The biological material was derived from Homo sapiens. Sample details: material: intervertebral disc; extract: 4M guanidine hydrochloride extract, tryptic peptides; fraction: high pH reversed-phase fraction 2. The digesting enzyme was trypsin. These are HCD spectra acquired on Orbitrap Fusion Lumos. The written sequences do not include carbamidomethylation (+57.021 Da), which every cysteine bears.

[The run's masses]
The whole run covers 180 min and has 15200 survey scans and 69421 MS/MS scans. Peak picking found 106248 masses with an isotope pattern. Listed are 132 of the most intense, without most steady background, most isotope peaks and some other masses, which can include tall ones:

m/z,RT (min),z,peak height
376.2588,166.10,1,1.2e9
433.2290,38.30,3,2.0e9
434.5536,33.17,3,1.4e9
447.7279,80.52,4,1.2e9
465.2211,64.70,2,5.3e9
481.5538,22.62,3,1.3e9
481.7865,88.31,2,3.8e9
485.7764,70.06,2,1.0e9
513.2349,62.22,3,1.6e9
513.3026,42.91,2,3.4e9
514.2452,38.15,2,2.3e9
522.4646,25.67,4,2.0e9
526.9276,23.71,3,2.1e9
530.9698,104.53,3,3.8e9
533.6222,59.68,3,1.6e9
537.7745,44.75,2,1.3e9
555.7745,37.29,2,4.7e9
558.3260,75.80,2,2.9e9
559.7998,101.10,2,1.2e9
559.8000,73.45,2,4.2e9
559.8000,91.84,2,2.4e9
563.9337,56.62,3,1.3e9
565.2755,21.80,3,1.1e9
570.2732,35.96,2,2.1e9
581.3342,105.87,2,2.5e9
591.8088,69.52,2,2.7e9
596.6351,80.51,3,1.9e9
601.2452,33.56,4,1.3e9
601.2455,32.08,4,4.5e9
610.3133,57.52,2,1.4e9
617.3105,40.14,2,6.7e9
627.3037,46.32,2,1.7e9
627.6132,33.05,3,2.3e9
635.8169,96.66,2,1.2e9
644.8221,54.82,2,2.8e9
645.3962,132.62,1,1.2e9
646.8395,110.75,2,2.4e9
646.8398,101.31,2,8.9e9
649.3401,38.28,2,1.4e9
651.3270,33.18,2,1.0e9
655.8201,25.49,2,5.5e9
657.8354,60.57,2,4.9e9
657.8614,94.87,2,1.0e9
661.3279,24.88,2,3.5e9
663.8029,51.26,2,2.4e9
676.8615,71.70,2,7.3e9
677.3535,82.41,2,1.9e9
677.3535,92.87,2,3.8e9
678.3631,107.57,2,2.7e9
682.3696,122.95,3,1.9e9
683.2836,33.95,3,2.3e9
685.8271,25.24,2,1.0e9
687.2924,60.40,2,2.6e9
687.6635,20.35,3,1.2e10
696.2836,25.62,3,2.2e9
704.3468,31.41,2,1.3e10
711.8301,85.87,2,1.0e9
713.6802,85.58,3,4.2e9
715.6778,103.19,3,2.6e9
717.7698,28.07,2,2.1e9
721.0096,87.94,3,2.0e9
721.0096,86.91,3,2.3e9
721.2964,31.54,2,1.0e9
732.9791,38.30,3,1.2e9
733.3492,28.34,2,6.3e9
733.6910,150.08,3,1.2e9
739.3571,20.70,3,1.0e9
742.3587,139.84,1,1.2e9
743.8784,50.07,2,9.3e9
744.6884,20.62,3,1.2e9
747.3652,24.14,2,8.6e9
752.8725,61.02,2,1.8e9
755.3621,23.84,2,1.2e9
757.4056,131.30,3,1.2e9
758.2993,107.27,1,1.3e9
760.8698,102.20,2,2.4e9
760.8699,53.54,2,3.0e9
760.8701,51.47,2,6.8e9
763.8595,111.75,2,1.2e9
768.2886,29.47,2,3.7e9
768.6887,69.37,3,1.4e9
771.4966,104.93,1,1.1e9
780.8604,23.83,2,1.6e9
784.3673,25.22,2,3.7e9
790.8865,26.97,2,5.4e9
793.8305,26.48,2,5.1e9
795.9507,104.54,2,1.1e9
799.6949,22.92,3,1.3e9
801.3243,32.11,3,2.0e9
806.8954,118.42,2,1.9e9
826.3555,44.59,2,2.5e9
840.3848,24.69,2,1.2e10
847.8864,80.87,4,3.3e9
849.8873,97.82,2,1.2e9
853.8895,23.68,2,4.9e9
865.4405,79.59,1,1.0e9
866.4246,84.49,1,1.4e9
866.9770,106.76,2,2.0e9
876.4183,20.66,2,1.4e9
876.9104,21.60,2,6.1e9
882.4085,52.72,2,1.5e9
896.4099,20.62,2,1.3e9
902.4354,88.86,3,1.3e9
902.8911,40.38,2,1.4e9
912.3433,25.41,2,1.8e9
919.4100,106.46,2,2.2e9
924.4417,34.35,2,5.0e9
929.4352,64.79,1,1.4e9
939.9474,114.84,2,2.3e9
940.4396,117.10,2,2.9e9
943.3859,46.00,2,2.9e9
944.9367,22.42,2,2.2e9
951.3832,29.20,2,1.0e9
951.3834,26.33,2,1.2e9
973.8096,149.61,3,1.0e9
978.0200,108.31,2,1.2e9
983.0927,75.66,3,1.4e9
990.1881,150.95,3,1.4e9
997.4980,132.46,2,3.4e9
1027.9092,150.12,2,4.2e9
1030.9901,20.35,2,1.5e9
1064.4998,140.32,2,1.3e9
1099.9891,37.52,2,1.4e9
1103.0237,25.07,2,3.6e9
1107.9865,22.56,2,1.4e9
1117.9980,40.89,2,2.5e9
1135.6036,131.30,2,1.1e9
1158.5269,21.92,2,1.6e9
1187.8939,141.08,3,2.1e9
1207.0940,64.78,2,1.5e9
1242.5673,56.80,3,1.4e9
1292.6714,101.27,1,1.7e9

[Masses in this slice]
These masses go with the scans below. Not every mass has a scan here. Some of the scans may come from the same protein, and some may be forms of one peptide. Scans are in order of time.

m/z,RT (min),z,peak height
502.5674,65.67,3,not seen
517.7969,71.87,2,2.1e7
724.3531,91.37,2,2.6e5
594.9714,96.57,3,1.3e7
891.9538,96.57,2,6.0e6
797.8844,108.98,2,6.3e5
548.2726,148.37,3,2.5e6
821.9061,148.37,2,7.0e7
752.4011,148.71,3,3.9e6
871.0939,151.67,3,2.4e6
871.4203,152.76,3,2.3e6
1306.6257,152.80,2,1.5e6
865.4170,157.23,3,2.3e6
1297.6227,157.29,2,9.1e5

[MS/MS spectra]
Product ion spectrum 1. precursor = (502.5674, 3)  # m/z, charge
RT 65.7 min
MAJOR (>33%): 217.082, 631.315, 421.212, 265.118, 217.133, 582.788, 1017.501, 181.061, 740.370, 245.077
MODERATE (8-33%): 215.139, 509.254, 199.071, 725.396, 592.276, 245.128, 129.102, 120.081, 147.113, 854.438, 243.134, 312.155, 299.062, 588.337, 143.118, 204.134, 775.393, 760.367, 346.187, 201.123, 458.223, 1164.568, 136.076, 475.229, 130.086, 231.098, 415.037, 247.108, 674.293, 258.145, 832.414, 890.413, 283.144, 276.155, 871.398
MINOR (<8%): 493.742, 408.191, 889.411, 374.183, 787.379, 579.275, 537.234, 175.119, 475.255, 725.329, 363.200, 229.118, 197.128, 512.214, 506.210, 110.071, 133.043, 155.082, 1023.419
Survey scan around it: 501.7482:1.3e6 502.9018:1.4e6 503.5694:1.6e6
Candidate peptides:
1) DEPFYEHLQAEK: 0.99
Protein: Thrombospondin-2 (THBS2, P35442)
Matched peaks: a2 at 217.082 | y10²⁺ at 631.315 | y10³⁺ at 421.212 | PF-CO internal at 217.133 | y9²⁺ at 582.788 | y8 at 1017.501 | b2 at 245.077 | y8²⁺ at 509.254 | y6 at 725.396 | PF internal at 245.128 | y1-H2O at 129.102 | immonium F at 120.081 | y1 at 147.113 | y7 at 854.438 | y5 at 588.337 | y4-NH3 at 458.223 | y9 at 1164.568 | immonium Y at 136.076 | y1-NH3 at 130.086 | PFYEH internal at 674.293 | y2-H2O at 258.145 | y2 at 276.155 | PFY internal at 408.191 | PFYEHL internal at 787.379 | EPFY internal at 537.234 | y4 at 475.255 | y6²⁺ at 363.200 | immonium H at 110.071

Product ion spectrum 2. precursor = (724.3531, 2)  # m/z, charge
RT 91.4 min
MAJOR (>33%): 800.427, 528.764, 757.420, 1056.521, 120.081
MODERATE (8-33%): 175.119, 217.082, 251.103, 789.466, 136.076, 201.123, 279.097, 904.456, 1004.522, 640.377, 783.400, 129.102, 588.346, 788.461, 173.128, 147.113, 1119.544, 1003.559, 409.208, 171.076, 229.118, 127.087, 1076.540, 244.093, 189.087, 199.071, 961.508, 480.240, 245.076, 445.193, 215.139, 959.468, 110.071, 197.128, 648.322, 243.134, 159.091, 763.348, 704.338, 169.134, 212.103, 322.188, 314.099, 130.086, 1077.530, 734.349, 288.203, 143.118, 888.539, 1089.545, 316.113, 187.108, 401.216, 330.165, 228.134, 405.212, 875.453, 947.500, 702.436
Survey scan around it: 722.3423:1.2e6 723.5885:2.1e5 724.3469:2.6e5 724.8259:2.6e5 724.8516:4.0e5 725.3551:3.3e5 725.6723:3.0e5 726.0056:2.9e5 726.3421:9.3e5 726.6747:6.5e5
Candidate peptides:
1) SLEDVGLADSQWK: 0.80
2) something unlisted: 0.20
Protein: Thrombospondin-2 (THBS2, P35442), if the peptide is right
Matched peaks: b2 at 201.123 | y8 at 904.456 | y1-H2O at 129.102 | a2 at 173.128 | y1 at 147.113 | b4 at 445.193 | immonium W at 159.091 | y1-NH3 at 130.086 | y6 at 734.349 | b3 at 330.165

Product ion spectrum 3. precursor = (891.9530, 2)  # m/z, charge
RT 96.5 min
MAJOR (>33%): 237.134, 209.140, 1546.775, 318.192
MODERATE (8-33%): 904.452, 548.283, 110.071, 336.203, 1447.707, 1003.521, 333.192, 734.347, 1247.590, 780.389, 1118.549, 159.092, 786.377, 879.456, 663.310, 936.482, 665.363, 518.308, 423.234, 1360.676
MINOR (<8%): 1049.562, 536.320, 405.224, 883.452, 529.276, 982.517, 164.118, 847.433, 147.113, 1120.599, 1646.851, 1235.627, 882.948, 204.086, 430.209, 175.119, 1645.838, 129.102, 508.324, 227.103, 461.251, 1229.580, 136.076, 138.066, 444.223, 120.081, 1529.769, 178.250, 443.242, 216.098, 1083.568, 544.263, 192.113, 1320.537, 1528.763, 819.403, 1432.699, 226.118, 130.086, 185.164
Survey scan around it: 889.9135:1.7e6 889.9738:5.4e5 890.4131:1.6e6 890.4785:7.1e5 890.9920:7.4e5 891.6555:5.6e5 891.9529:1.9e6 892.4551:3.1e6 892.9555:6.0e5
Candidate peptides:
1) HVVSLEDVGLADSQWK: 0.99
Protein: Thrombospondin-2 (THBS2, P35442)
Matched peaks: b2 at 237.134 | a2 at 209.140 | y14 at 1546.775 | b3-H2O at 318.192 | y8 at 904.452 | y4 at 548.283 | immonium H at 110.071 | b3 at 336.203 | y13 at 1447.707 | y9 at 1003.521 | y2 at 333.192 | y6 at 734.347 | y11 at 1247.590 | b7 at 780.389 | y10 at 1118.549 | immonium W at 159.092 | b8 at 879.456 | y5 at 663.310 | b9 at 936.482 | b6 at 665.363 | b5-H2O at 518.308 | b4 at 423.234 | y12 at 1360.676 | b10 at 1049.562 | b5 at 536.320 | b4-H2O at 405.224 | prec-H2O²⁺ M+1 at 883.452 | y7 at 847.433 | y1 at 147.113 | b11 at 1120.599 | y15 M+1 at 1646.851 | b12 at 1235.627 | prec-H2O²⁺ at 882.948 | y15 at 1645.838 | y1-H2O at 129.102 | a5 at 508.324 | y3 at 461.251 | y11-H2O at 1229.580 | y3-NH3 at 444.223 | y14-H2O M+1 at 1529.769 | y3-H2O at 443.242 | SQ internal at 216.098 | y14-H2O at 1528.763 | b14-H2O at 1432.699 | y1-NH3 at 130.086

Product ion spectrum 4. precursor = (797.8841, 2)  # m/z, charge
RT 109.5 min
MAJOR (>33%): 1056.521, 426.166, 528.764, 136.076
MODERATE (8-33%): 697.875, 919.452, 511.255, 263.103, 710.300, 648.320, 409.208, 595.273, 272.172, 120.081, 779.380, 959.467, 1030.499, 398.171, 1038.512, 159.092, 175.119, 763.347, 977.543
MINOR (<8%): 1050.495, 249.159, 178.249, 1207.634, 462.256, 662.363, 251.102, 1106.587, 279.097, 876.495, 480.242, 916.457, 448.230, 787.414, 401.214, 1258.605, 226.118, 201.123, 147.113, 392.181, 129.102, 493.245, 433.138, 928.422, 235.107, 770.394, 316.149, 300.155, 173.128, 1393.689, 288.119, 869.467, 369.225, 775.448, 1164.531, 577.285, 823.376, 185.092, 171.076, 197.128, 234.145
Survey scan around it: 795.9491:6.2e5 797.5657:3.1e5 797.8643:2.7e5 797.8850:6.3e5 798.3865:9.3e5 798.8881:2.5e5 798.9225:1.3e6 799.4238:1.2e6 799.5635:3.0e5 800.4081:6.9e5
Candidate peptides:
1) FDYIPPVN(deam)ADDLSK: 0.99
Protein: Thrombospondin-2 (THBS2, P35442)
Matched peaks: y10 at 1056.521 | b3 at 426.166 | y10²⁺ at 528.764 | immonium Y at 136.076 | b2 at 263.103 | y6 at 648.320 | PPVN(deam) internal at 409.208 | PPVN(deam)AD internal at 595.273 | immonium F at 120.081 | y9 at 959.467 | a3 at 398.171 | y10-H2O at 1038.512 | y7 at 763.347 | y4 at 462.256 | DY-CO internal at 251.102 | DY internal at 279.097 | y9²⁺ at 480.242 | LS internal at 201.123 | y1 at 147.113 | DYI internal at 392.181 | y1-H2O at 129.102 | a2 at 235.107 | DLS internal at 316.149 | LS-CO internal at 173.128 | y5 at 577.285 | PV internal at 197.128 | y2 at 234.145

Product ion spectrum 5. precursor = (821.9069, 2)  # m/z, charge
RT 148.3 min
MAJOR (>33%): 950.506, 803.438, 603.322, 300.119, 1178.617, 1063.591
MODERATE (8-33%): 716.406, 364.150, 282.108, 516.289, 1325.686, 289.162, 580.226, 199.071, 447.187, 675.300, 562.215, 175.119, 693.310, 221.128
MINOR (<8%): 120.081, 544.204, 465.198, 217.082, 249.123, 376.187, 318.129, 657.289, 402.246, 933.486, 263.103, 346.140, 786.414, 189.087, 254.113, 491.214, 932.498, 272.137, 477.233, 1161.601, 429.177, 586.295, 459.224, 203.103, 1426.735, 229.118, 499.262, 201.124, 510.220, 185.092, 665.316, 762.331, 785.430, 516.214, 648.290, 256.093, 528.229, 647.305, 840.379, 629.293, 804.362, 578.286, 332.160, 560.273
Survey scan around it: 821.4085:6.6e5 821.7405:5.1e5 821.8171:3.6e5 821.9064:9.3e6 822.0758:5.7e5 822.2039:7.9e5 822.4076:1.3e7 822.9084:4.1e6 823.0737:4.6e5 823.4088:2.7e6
Candidate peptides:
1) DTTFDLFSISNINR: 0.99
Protein: Thrombospondin-2 (THBS2, P35442)
Matched peaks: y8 at 950.506 | y7 at 803.438 | y5 at 603.322 | b3-H2O at 300.119 | y10 at 1178.617 | y9 at 1063.591 | y6 at 716.406 | TFD internal at 364.150 | y4 at 516.289 | y11 at 1325.686 | y2 at 289.162 | b5 at 580.226 | b2-H2O at 199.071 | b4-H2O at 447.187 | b6-H2O at 675.300 | b5-H2O at 562.215 | y1 at 175.119 | b6 at 693.310 | TF-CO internal at 221.128 | immonium F at 120.081 | b4 at 465.198 | b2 at 217.082 | TF internal at 249.123 | FDL internal at 376.187 | b3 at 318.129 | y3 at 402.246 | y8-NH3 at 933.486 | FD internal at 263.103 | TFD-H2O internal at 346.140 | y7-NH3 at 786.414 | a2 at 189.087 | y8-H2O at 932.498 | y2-NH3 at 272.137 | TFDL internal at 477.233 | y10-NH3 at 1161.601 | y5-NH3 at 586.295 | TT internal at 203.103 | y12 at 1426.735 | DL internal at 229.118 | y4-NH3 at 499.262 | SI internal at 201.124 | TT-H2O internal at 185.092 | a6 at 665.316 | y7-H2O at 785.430 | b7 at 840.379

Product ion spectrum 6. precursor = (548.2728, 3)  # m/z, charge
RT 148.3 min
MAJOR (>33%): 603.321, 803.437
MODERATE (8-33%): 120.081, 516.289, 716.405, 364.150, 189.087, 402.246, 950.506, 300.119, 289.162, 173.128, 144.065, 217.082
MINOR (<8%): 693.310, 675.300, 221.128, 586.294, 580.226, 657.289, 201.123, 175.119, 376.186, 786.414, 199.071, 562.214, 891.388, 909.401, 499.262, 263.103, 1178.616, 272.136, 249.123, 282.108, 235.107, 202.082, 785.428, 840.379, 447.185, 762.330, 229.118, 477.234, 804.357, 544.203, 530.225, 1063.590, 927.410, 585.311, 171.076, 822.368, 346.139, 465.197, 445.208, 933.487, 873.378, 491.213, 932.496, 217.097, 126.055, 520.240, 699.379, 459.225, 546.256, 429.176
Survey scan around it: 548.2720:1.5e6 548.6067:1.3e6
The same neutral mass as scan 5, at another charge and at about the same time. Shared peaks include scan 5's y3, y4, y5, y6, y7, y8, y9 and y10.
Candidate peptides:
1) DTTFDLFSISNINR: 0.99
Protein: Thrombospondin-2 (THBS2, P35442)
Matched peaks: y5 at 603.321 | y7 at 803.437 | immonium F at 120.081 | y4 at 516.289 | y6 at 716.405 | TFD internal at 364.150 | a2 at 189.087 | y3 at 402.246 | y8 at 950.506 | b3-H2O at 300.119 | y2 at 289.162 | SI-CO internal at 173.128 | b2 at 217.082 | b6 at 693.310 | b6-H2O at 675.300 | TF-CO internal at 221.128 | y5-NH3 at 586.294 | b5 at 580.226 | SI internal at 201.123 | y1 at 175.119 | FDL internal at 376.186 | y7-NH3 at 786.414 | b2-H2O at 199.071 | b5-H2O at 562.214 | b8-H2O at 909.401 | y4-NH3 at 499.262 | FD internal at 263.103 | y10 at 1178.616 | y2-NH3 at 272.136 | TF internal at 249.123 | FS internal at 235.107 | SN internal at 202.082 | y7-H2O at 785.428 | b7 at 840.379 | b4-H2O at 447.185 | DL internal at 229.118 | TFDL internal at 477.234 | y9 at 1063.590 | b8 at 927.410 | y5-H2O at 585.311 | b7-H2O at 822.368 | TFD-H2O internal at 346.139 | b4 at 465.197 | y8-NH3 at 933.487 | y8-H2O at 932.496 | FS-H2O internal at 217.097 | y6-NH3 at 699.379

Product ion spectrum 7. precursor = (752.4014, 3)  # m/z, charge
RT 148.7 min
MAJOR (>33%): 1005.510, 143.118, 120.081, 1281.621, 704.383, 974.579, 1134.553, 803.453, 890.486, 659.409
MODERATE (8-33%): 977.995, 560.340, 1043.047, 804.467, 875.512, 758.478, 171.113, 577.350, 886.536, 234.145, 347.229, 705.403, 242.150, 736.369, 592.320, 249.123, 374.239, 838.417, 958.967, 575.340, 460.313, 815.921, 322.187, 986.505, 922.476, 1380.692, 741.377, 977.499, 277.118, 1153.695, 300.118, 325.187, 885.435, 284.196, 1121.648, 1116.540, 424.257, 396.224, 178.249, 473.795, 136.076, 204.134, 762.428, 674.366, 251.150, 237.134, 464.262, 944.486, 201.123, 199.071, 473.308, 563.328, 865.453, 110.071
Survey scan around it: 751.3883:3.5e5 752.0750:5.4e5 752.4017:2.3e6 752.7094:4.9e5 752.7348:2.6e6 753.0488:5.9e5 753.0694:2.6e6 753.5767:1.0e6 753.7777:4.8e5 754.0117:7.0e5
Candidate peptides:
1) GLLQNVHLVFEN(deam)SVEDILSK: 0.99
Protein: Thrombospondin-2 (THBS2, P35442)
Matched peaks: y9 at 1005.510 | a2 at 143.118 | immonium F at 120.081 | y11 at 1281.621 | y6 at 704.383 | b9 at 974.579 | y10 at 1134.553 | y7 at 803.453 | y8 at 890.486 | y17-NH3²⁺ at 977.995 | y18²⁺ at 1043.047 | b8 at 875.512 | b2 at 171.113 | y2 at 234.145 | y3 at 347.229 | LQ internal at 242.150 | FE-CO internal at 249.123 | y5 at 575.340 | y4 at 460.313 | y14²⁺ at 815.921 | y17²⁺ at 986.505 | y16²⁺ at 922.476 | y12 at 1380.692 | y17-H2O²⁺ at 977.499 | FE internal at 277.118 | b3 at 284.196 | b10 at 1121.648 | y10-H2O at 1116.540 | b7 at 762.428 | HL internal at 251.150 | VH internal at 237.134 | NVHL internal at 464.262 | LS internal at 201.123 | y15²⁺ at 865.453 | immonium H at 110.071

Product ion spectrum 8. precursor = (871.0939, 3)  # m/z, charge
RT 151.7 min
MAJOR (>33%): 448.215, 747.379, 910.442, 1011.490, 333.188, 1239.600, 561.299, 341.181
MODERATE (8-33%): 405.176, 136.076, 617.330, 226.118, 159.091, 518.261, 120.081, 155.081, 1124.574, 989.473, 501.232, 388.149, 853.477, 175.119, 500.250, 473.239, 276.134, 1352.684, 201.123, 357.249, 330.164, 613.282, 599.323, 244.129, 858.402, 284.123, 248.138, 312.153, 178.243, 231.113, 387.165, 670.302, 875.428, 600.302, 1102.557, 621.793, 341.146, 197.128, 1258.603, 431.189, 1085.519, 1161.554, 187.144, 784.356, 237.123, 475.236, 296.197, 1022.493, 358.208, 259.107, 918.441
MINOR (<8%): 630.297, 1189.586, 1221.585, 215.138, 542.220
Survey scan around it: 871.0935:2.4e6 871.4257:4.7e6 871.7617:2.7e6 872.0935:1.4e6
Candidate peptides:
1) QFEIVSNGPADTLDLTYWIDGTR: 0.99
Protein: Thrombospondin-2 (THBS2, P35442)
Matched peaks: y4 at 448.215 | y6 at 747.379 | y7 at 910.442 | y8 at 1011.490 | y3 at 333.188 | y10 at 1239.600 | y5 at 561.299 | b3 at 405.176 | immonium Y at 136.076 | b5 at 617.330 | GPA internal at 226.118 | immonium W at 159.091 | b4 at 518.261 | immonium F at 120.081 | GP internal at 155.081 | y9 at 1124.574 | b4-NH3 at 501.232 | b3-NH3 at 388.149 | y1 at 175.119 | b4-H2O at 500.250 | b2 at 276.134 | y11 at 1352.684 | DTL internal at 330.164 | PADTLD internal at 613.282 | b5-H2O at 599.323 | b8-NH3 at 858.402 | PAD internal at 284.123 | a2 at 248.138 | DTL-H2O internal at 312.153 | b3-H2O at 387.165 | b8 at 875.428 | b5-NH3 at 600.302 | GPAD internal at 341.146 | TL-H2O internal at 197.128 | y4-NH3 at 431.189 | TL-CO internal at 187.144 | b2-NH3 at 259.107 | y10-H2O at 1221.585 | TL internal at 215.138

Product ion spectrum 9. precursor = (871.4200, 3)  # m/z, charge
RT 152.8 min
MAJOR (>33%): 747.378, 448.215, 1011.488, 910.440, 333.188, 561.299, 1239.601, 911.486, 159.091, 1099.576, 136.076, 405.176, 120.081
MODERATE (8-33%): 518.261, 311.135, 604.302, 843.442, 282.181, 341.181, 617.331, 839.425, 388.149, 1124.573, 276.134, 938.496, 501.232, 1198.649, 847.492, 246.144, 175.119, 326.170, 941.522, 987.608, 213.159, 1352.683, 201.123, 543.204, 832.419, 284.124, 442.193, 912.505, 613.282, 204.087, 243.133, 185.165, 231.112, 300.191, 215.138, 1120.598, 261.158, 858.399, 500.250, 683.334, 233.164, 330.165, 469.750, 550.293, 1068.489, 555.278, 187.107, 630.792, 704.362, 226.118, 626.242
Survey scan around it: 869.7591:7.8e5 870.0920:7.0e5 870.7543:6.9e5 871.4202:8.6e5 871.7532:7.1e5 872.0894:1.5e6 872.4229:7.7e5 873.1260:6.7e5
Relative to scan 8, the neutral mass is about 0.98 Da heavier. Recurring here: that scan's y4, y5, y6, y7, y8, y9, y10 and y11.
Candidate peptides:
1) QFEIVSN(deam)GPADTLDLTYWIDGTR: 0.90
Protein: Thrombospondin-2 (THBS2, P35442)
Matched peaks: y6 at 747.378 | y4 at 448.215 | y8 at 1011.488 | y7 at 910.440 | y3 at 333.188 | y5 at 561.299 | y10 at 1239.601 | immonium W at 159.091 | immonium Y at 136.076 | b3 at 405.176 | immonium F at 120.081 | b4 at 518.261 | IVS-H2O internal at 282.181 | b5 at 617.331 | b3-NH3 at 388.149 | y9 at 1124.573 | b2 at 276.134 | b4-NH3 at 501.232 | y1 at 175.119 | IV internal at 213.159 | y11 at 1352.683 | PAD internal at 284.124 | PADTLD internal at 613.282 | EI internal at 243.133 | IV-CO internal at 185.165 | IVS internal at 300.191 | TL internal at 215.138 | b8-H2O at 858.399 | b4-H2O at 500.250 | DTL internal at 330.165 | VS internal at 187.107 | b6 at 704.362 | GPA internal at 226.118

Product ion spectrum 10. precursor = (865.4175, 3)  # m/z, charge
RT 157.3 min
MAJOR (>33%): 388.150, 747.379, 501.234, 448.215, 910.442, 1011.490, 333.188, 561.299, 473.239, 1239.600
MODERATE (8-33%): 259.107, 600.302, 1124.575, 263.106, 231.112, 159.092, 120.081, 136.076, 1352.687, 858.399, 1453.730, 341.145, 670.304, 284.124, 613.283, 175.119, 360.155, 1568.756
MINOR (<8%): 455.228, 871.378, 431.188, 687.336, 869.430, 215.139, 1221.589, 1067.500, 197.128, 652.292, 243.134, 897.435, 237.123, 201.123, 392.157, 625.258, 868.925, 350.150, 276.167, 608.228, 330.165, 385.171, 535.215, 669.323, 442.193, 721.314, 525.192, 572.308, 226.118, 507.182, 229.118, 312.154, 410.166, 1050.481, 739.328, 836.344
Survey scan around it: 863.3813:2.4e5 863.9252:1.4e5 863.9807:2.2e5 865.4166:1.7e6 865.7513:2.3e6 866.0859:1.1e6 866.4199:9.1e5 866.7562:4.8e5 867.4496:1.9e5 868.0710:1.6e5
Against scan 8, the neutral mass is about 17.03 Da lighter. Recurring here: that scan's y4, y5, y6, y7, y8, y9, y10 and y11. Moved by the same mass: scan 8's b2 to 259.107, b3 to 388.150, b4 to 501.234, b5 to 600.302, b8 to 858.399.
Candidate peptides:
1) (pyro)-QFEIVSNGPADTLDLTYWIDGTR: 0.99
Protein: Thrombospondin-2 (THBS2, P35442)
Matched peaks: b3 at 388.150 | y6 at 747.379 | b4 at 501.234 | y4 at 448.215 | y7 at 910.442 | y8 at 1011.490 | y3 at 333.188 | y5 at 561.299 | a4 at 473.239 | y10 at 1239.600 | b2 at 259.107 | b5 at 600.302 | y9 at 1124.575 | a2 at 231.112 | immonium W at 159.092 | immonium F at 120.081 | immonium Y at 136.076 | y11 at 1352.687 | b8 at 858.399 | y12 at 1453.730 | GPAD internal at 341.145 | b6-NH3 at 670.304 | PAD internal at 284.124 | PADTLD internal at 613.283 | y1 at 175.119 | a3 at 360.155 | y13 at 1568.756 | y4-NH3 at 431.188 | b6 at 687.336 | y15²⁺ M+1 at 869.430 | TL internal at 215.139 | y10-H2O at 1221.589 | TL-H2O internal at 197.128 | EI internal at 243.134 | y16²⁺ at 897.435 | LD-CO internal at 201.123 | y15²⁺ at 868.925 | YW internal at 350.150 | y2 at 276.167 | DTL internal at 330.165 | PADT internal at 385.171 | b6-H2O at 669.323 | a5 at 572.308 | GPA internal at 226.118 | LD internal at 229.118 | DTL-H2O internal at 312.154

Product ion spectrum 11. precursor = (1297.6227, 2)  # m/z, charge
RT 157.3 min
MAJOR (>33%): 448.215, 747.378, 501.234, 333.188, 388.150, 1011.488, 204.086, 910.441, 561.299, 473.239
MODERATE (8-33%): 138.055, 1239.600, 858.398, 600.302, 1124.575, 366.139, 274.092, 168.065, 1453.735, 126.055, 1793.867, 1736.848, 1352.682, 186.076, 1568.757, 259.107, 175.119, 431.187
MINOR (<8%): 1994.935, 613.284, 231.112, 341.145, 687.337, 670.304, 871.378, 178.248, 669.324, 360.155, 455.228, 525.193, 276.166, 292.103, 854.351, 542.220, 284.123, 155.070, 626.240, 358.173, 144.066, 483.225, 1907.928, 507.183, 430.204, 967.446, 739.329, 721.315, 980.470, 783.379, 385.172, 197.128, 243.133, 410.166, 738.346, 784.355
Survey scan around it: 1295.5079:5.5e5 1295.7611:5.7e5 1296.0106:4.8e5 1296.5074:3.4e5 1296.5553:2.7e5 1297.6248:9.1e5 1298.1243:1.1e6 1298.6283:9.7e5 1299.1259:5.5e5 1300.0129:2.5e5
The same neutral mass as scan 10, at another charge and at about the same time. The peaks in common include that scan's y6, y7, y8, y9, y10, y11, y12 and y13.
Candidate peptides:
1) (pyro)-QFEIVSNGPADTLDLTYWIDGTR: 0.99
Protein: Thrombospondin-2 (THBS2, P35442)
Matched peaks: y4 at 448.215 | y6 at 747.378 | b4 at 501.234 | y3 at 333.188 | b3 at 388.150 | y8 at 1011.488 | y7 at 910.441 | y5 at 561.299 | a4 at 473.239 | y10 at 1239.600 | b8 at 858.398 | b5 at 600.302 | y9 at 1124.575 | y12 at 1453.735 | y16 at 1793.867 | y15 at 1736.848 | y11 at 1352.682 | y13 at 1568.757 | b2 at 259.107 | y1 at 175.119 | y4-NH3 at 431.187 | y18 at 1994.935 | PADTLD internal at 613.284 | a2 at 231.112 | GPAD internal at 341.145 | b6 at 687.337 | b6-NH3 at 670.304 | b6-H2O at 669.324 | a3 at 360.155 | y2 at 276.166 | PAD internal at 284.123 | VSNG internal at 358.173 | b4-H2O at 483.225 | y17 at 1907.928 | y4-H2O at 430.204 | PADT internal at 385.172 | EI internal at 243.133 | b7-NH3 at 784.355

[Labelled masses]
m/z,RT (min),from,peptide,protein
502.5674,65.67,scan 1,DEPFYEHLQAEK,THBS2
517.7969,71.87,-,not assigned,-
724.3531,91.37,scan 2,SLEDVGLADSQWK (uncertain),"THBS2, if the peptide is right"
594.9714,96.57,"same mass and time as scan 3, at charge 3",HVVSLEDVGLADSQWK,THBS2
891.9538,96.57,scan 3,HVVSLEDVGLADSQWK,THBS2
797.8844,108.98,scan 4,FDYIPPVN(deam)ADDLSK,THBS2
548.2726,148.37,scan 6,DTTFDLFSISNINR,THBS2
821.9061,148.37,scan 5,DTTFDLFSISNINR,THBS2
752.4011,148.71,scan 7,GLLQNVHLVFEN(deam)SVEDILSK,THBS2
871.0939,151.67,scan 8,QFEIVSNGPADTLDLTYWIDGTR,THBS2
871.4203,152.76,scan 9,QFEIVSN(deam)GPADTLDLTYWIDGTR,THBS2
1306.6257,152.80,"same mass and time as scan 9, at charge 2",QFEIVSN(deam)GPADTLDLTYWIDGTR,THBS2
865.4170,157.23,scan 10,(pyro)-QFEIVSNGPADTLDLTYWIDGTR,THBS2
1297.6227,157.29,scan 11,(pyro)-QFEIVSNGPADTLDLTYWIDGTR,THBS2

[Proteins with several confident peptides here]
- Scans 1, 3, 4, 5, 6, 7, 8, 9, 10 and 11: 6 peptides of Thrombospondin-2 (THBS2, P35442). These scans cover residues 24-37, 60-73, 112-150, 176-187 and 204-223 of its 1172 residues. Scan 2 may belong here too.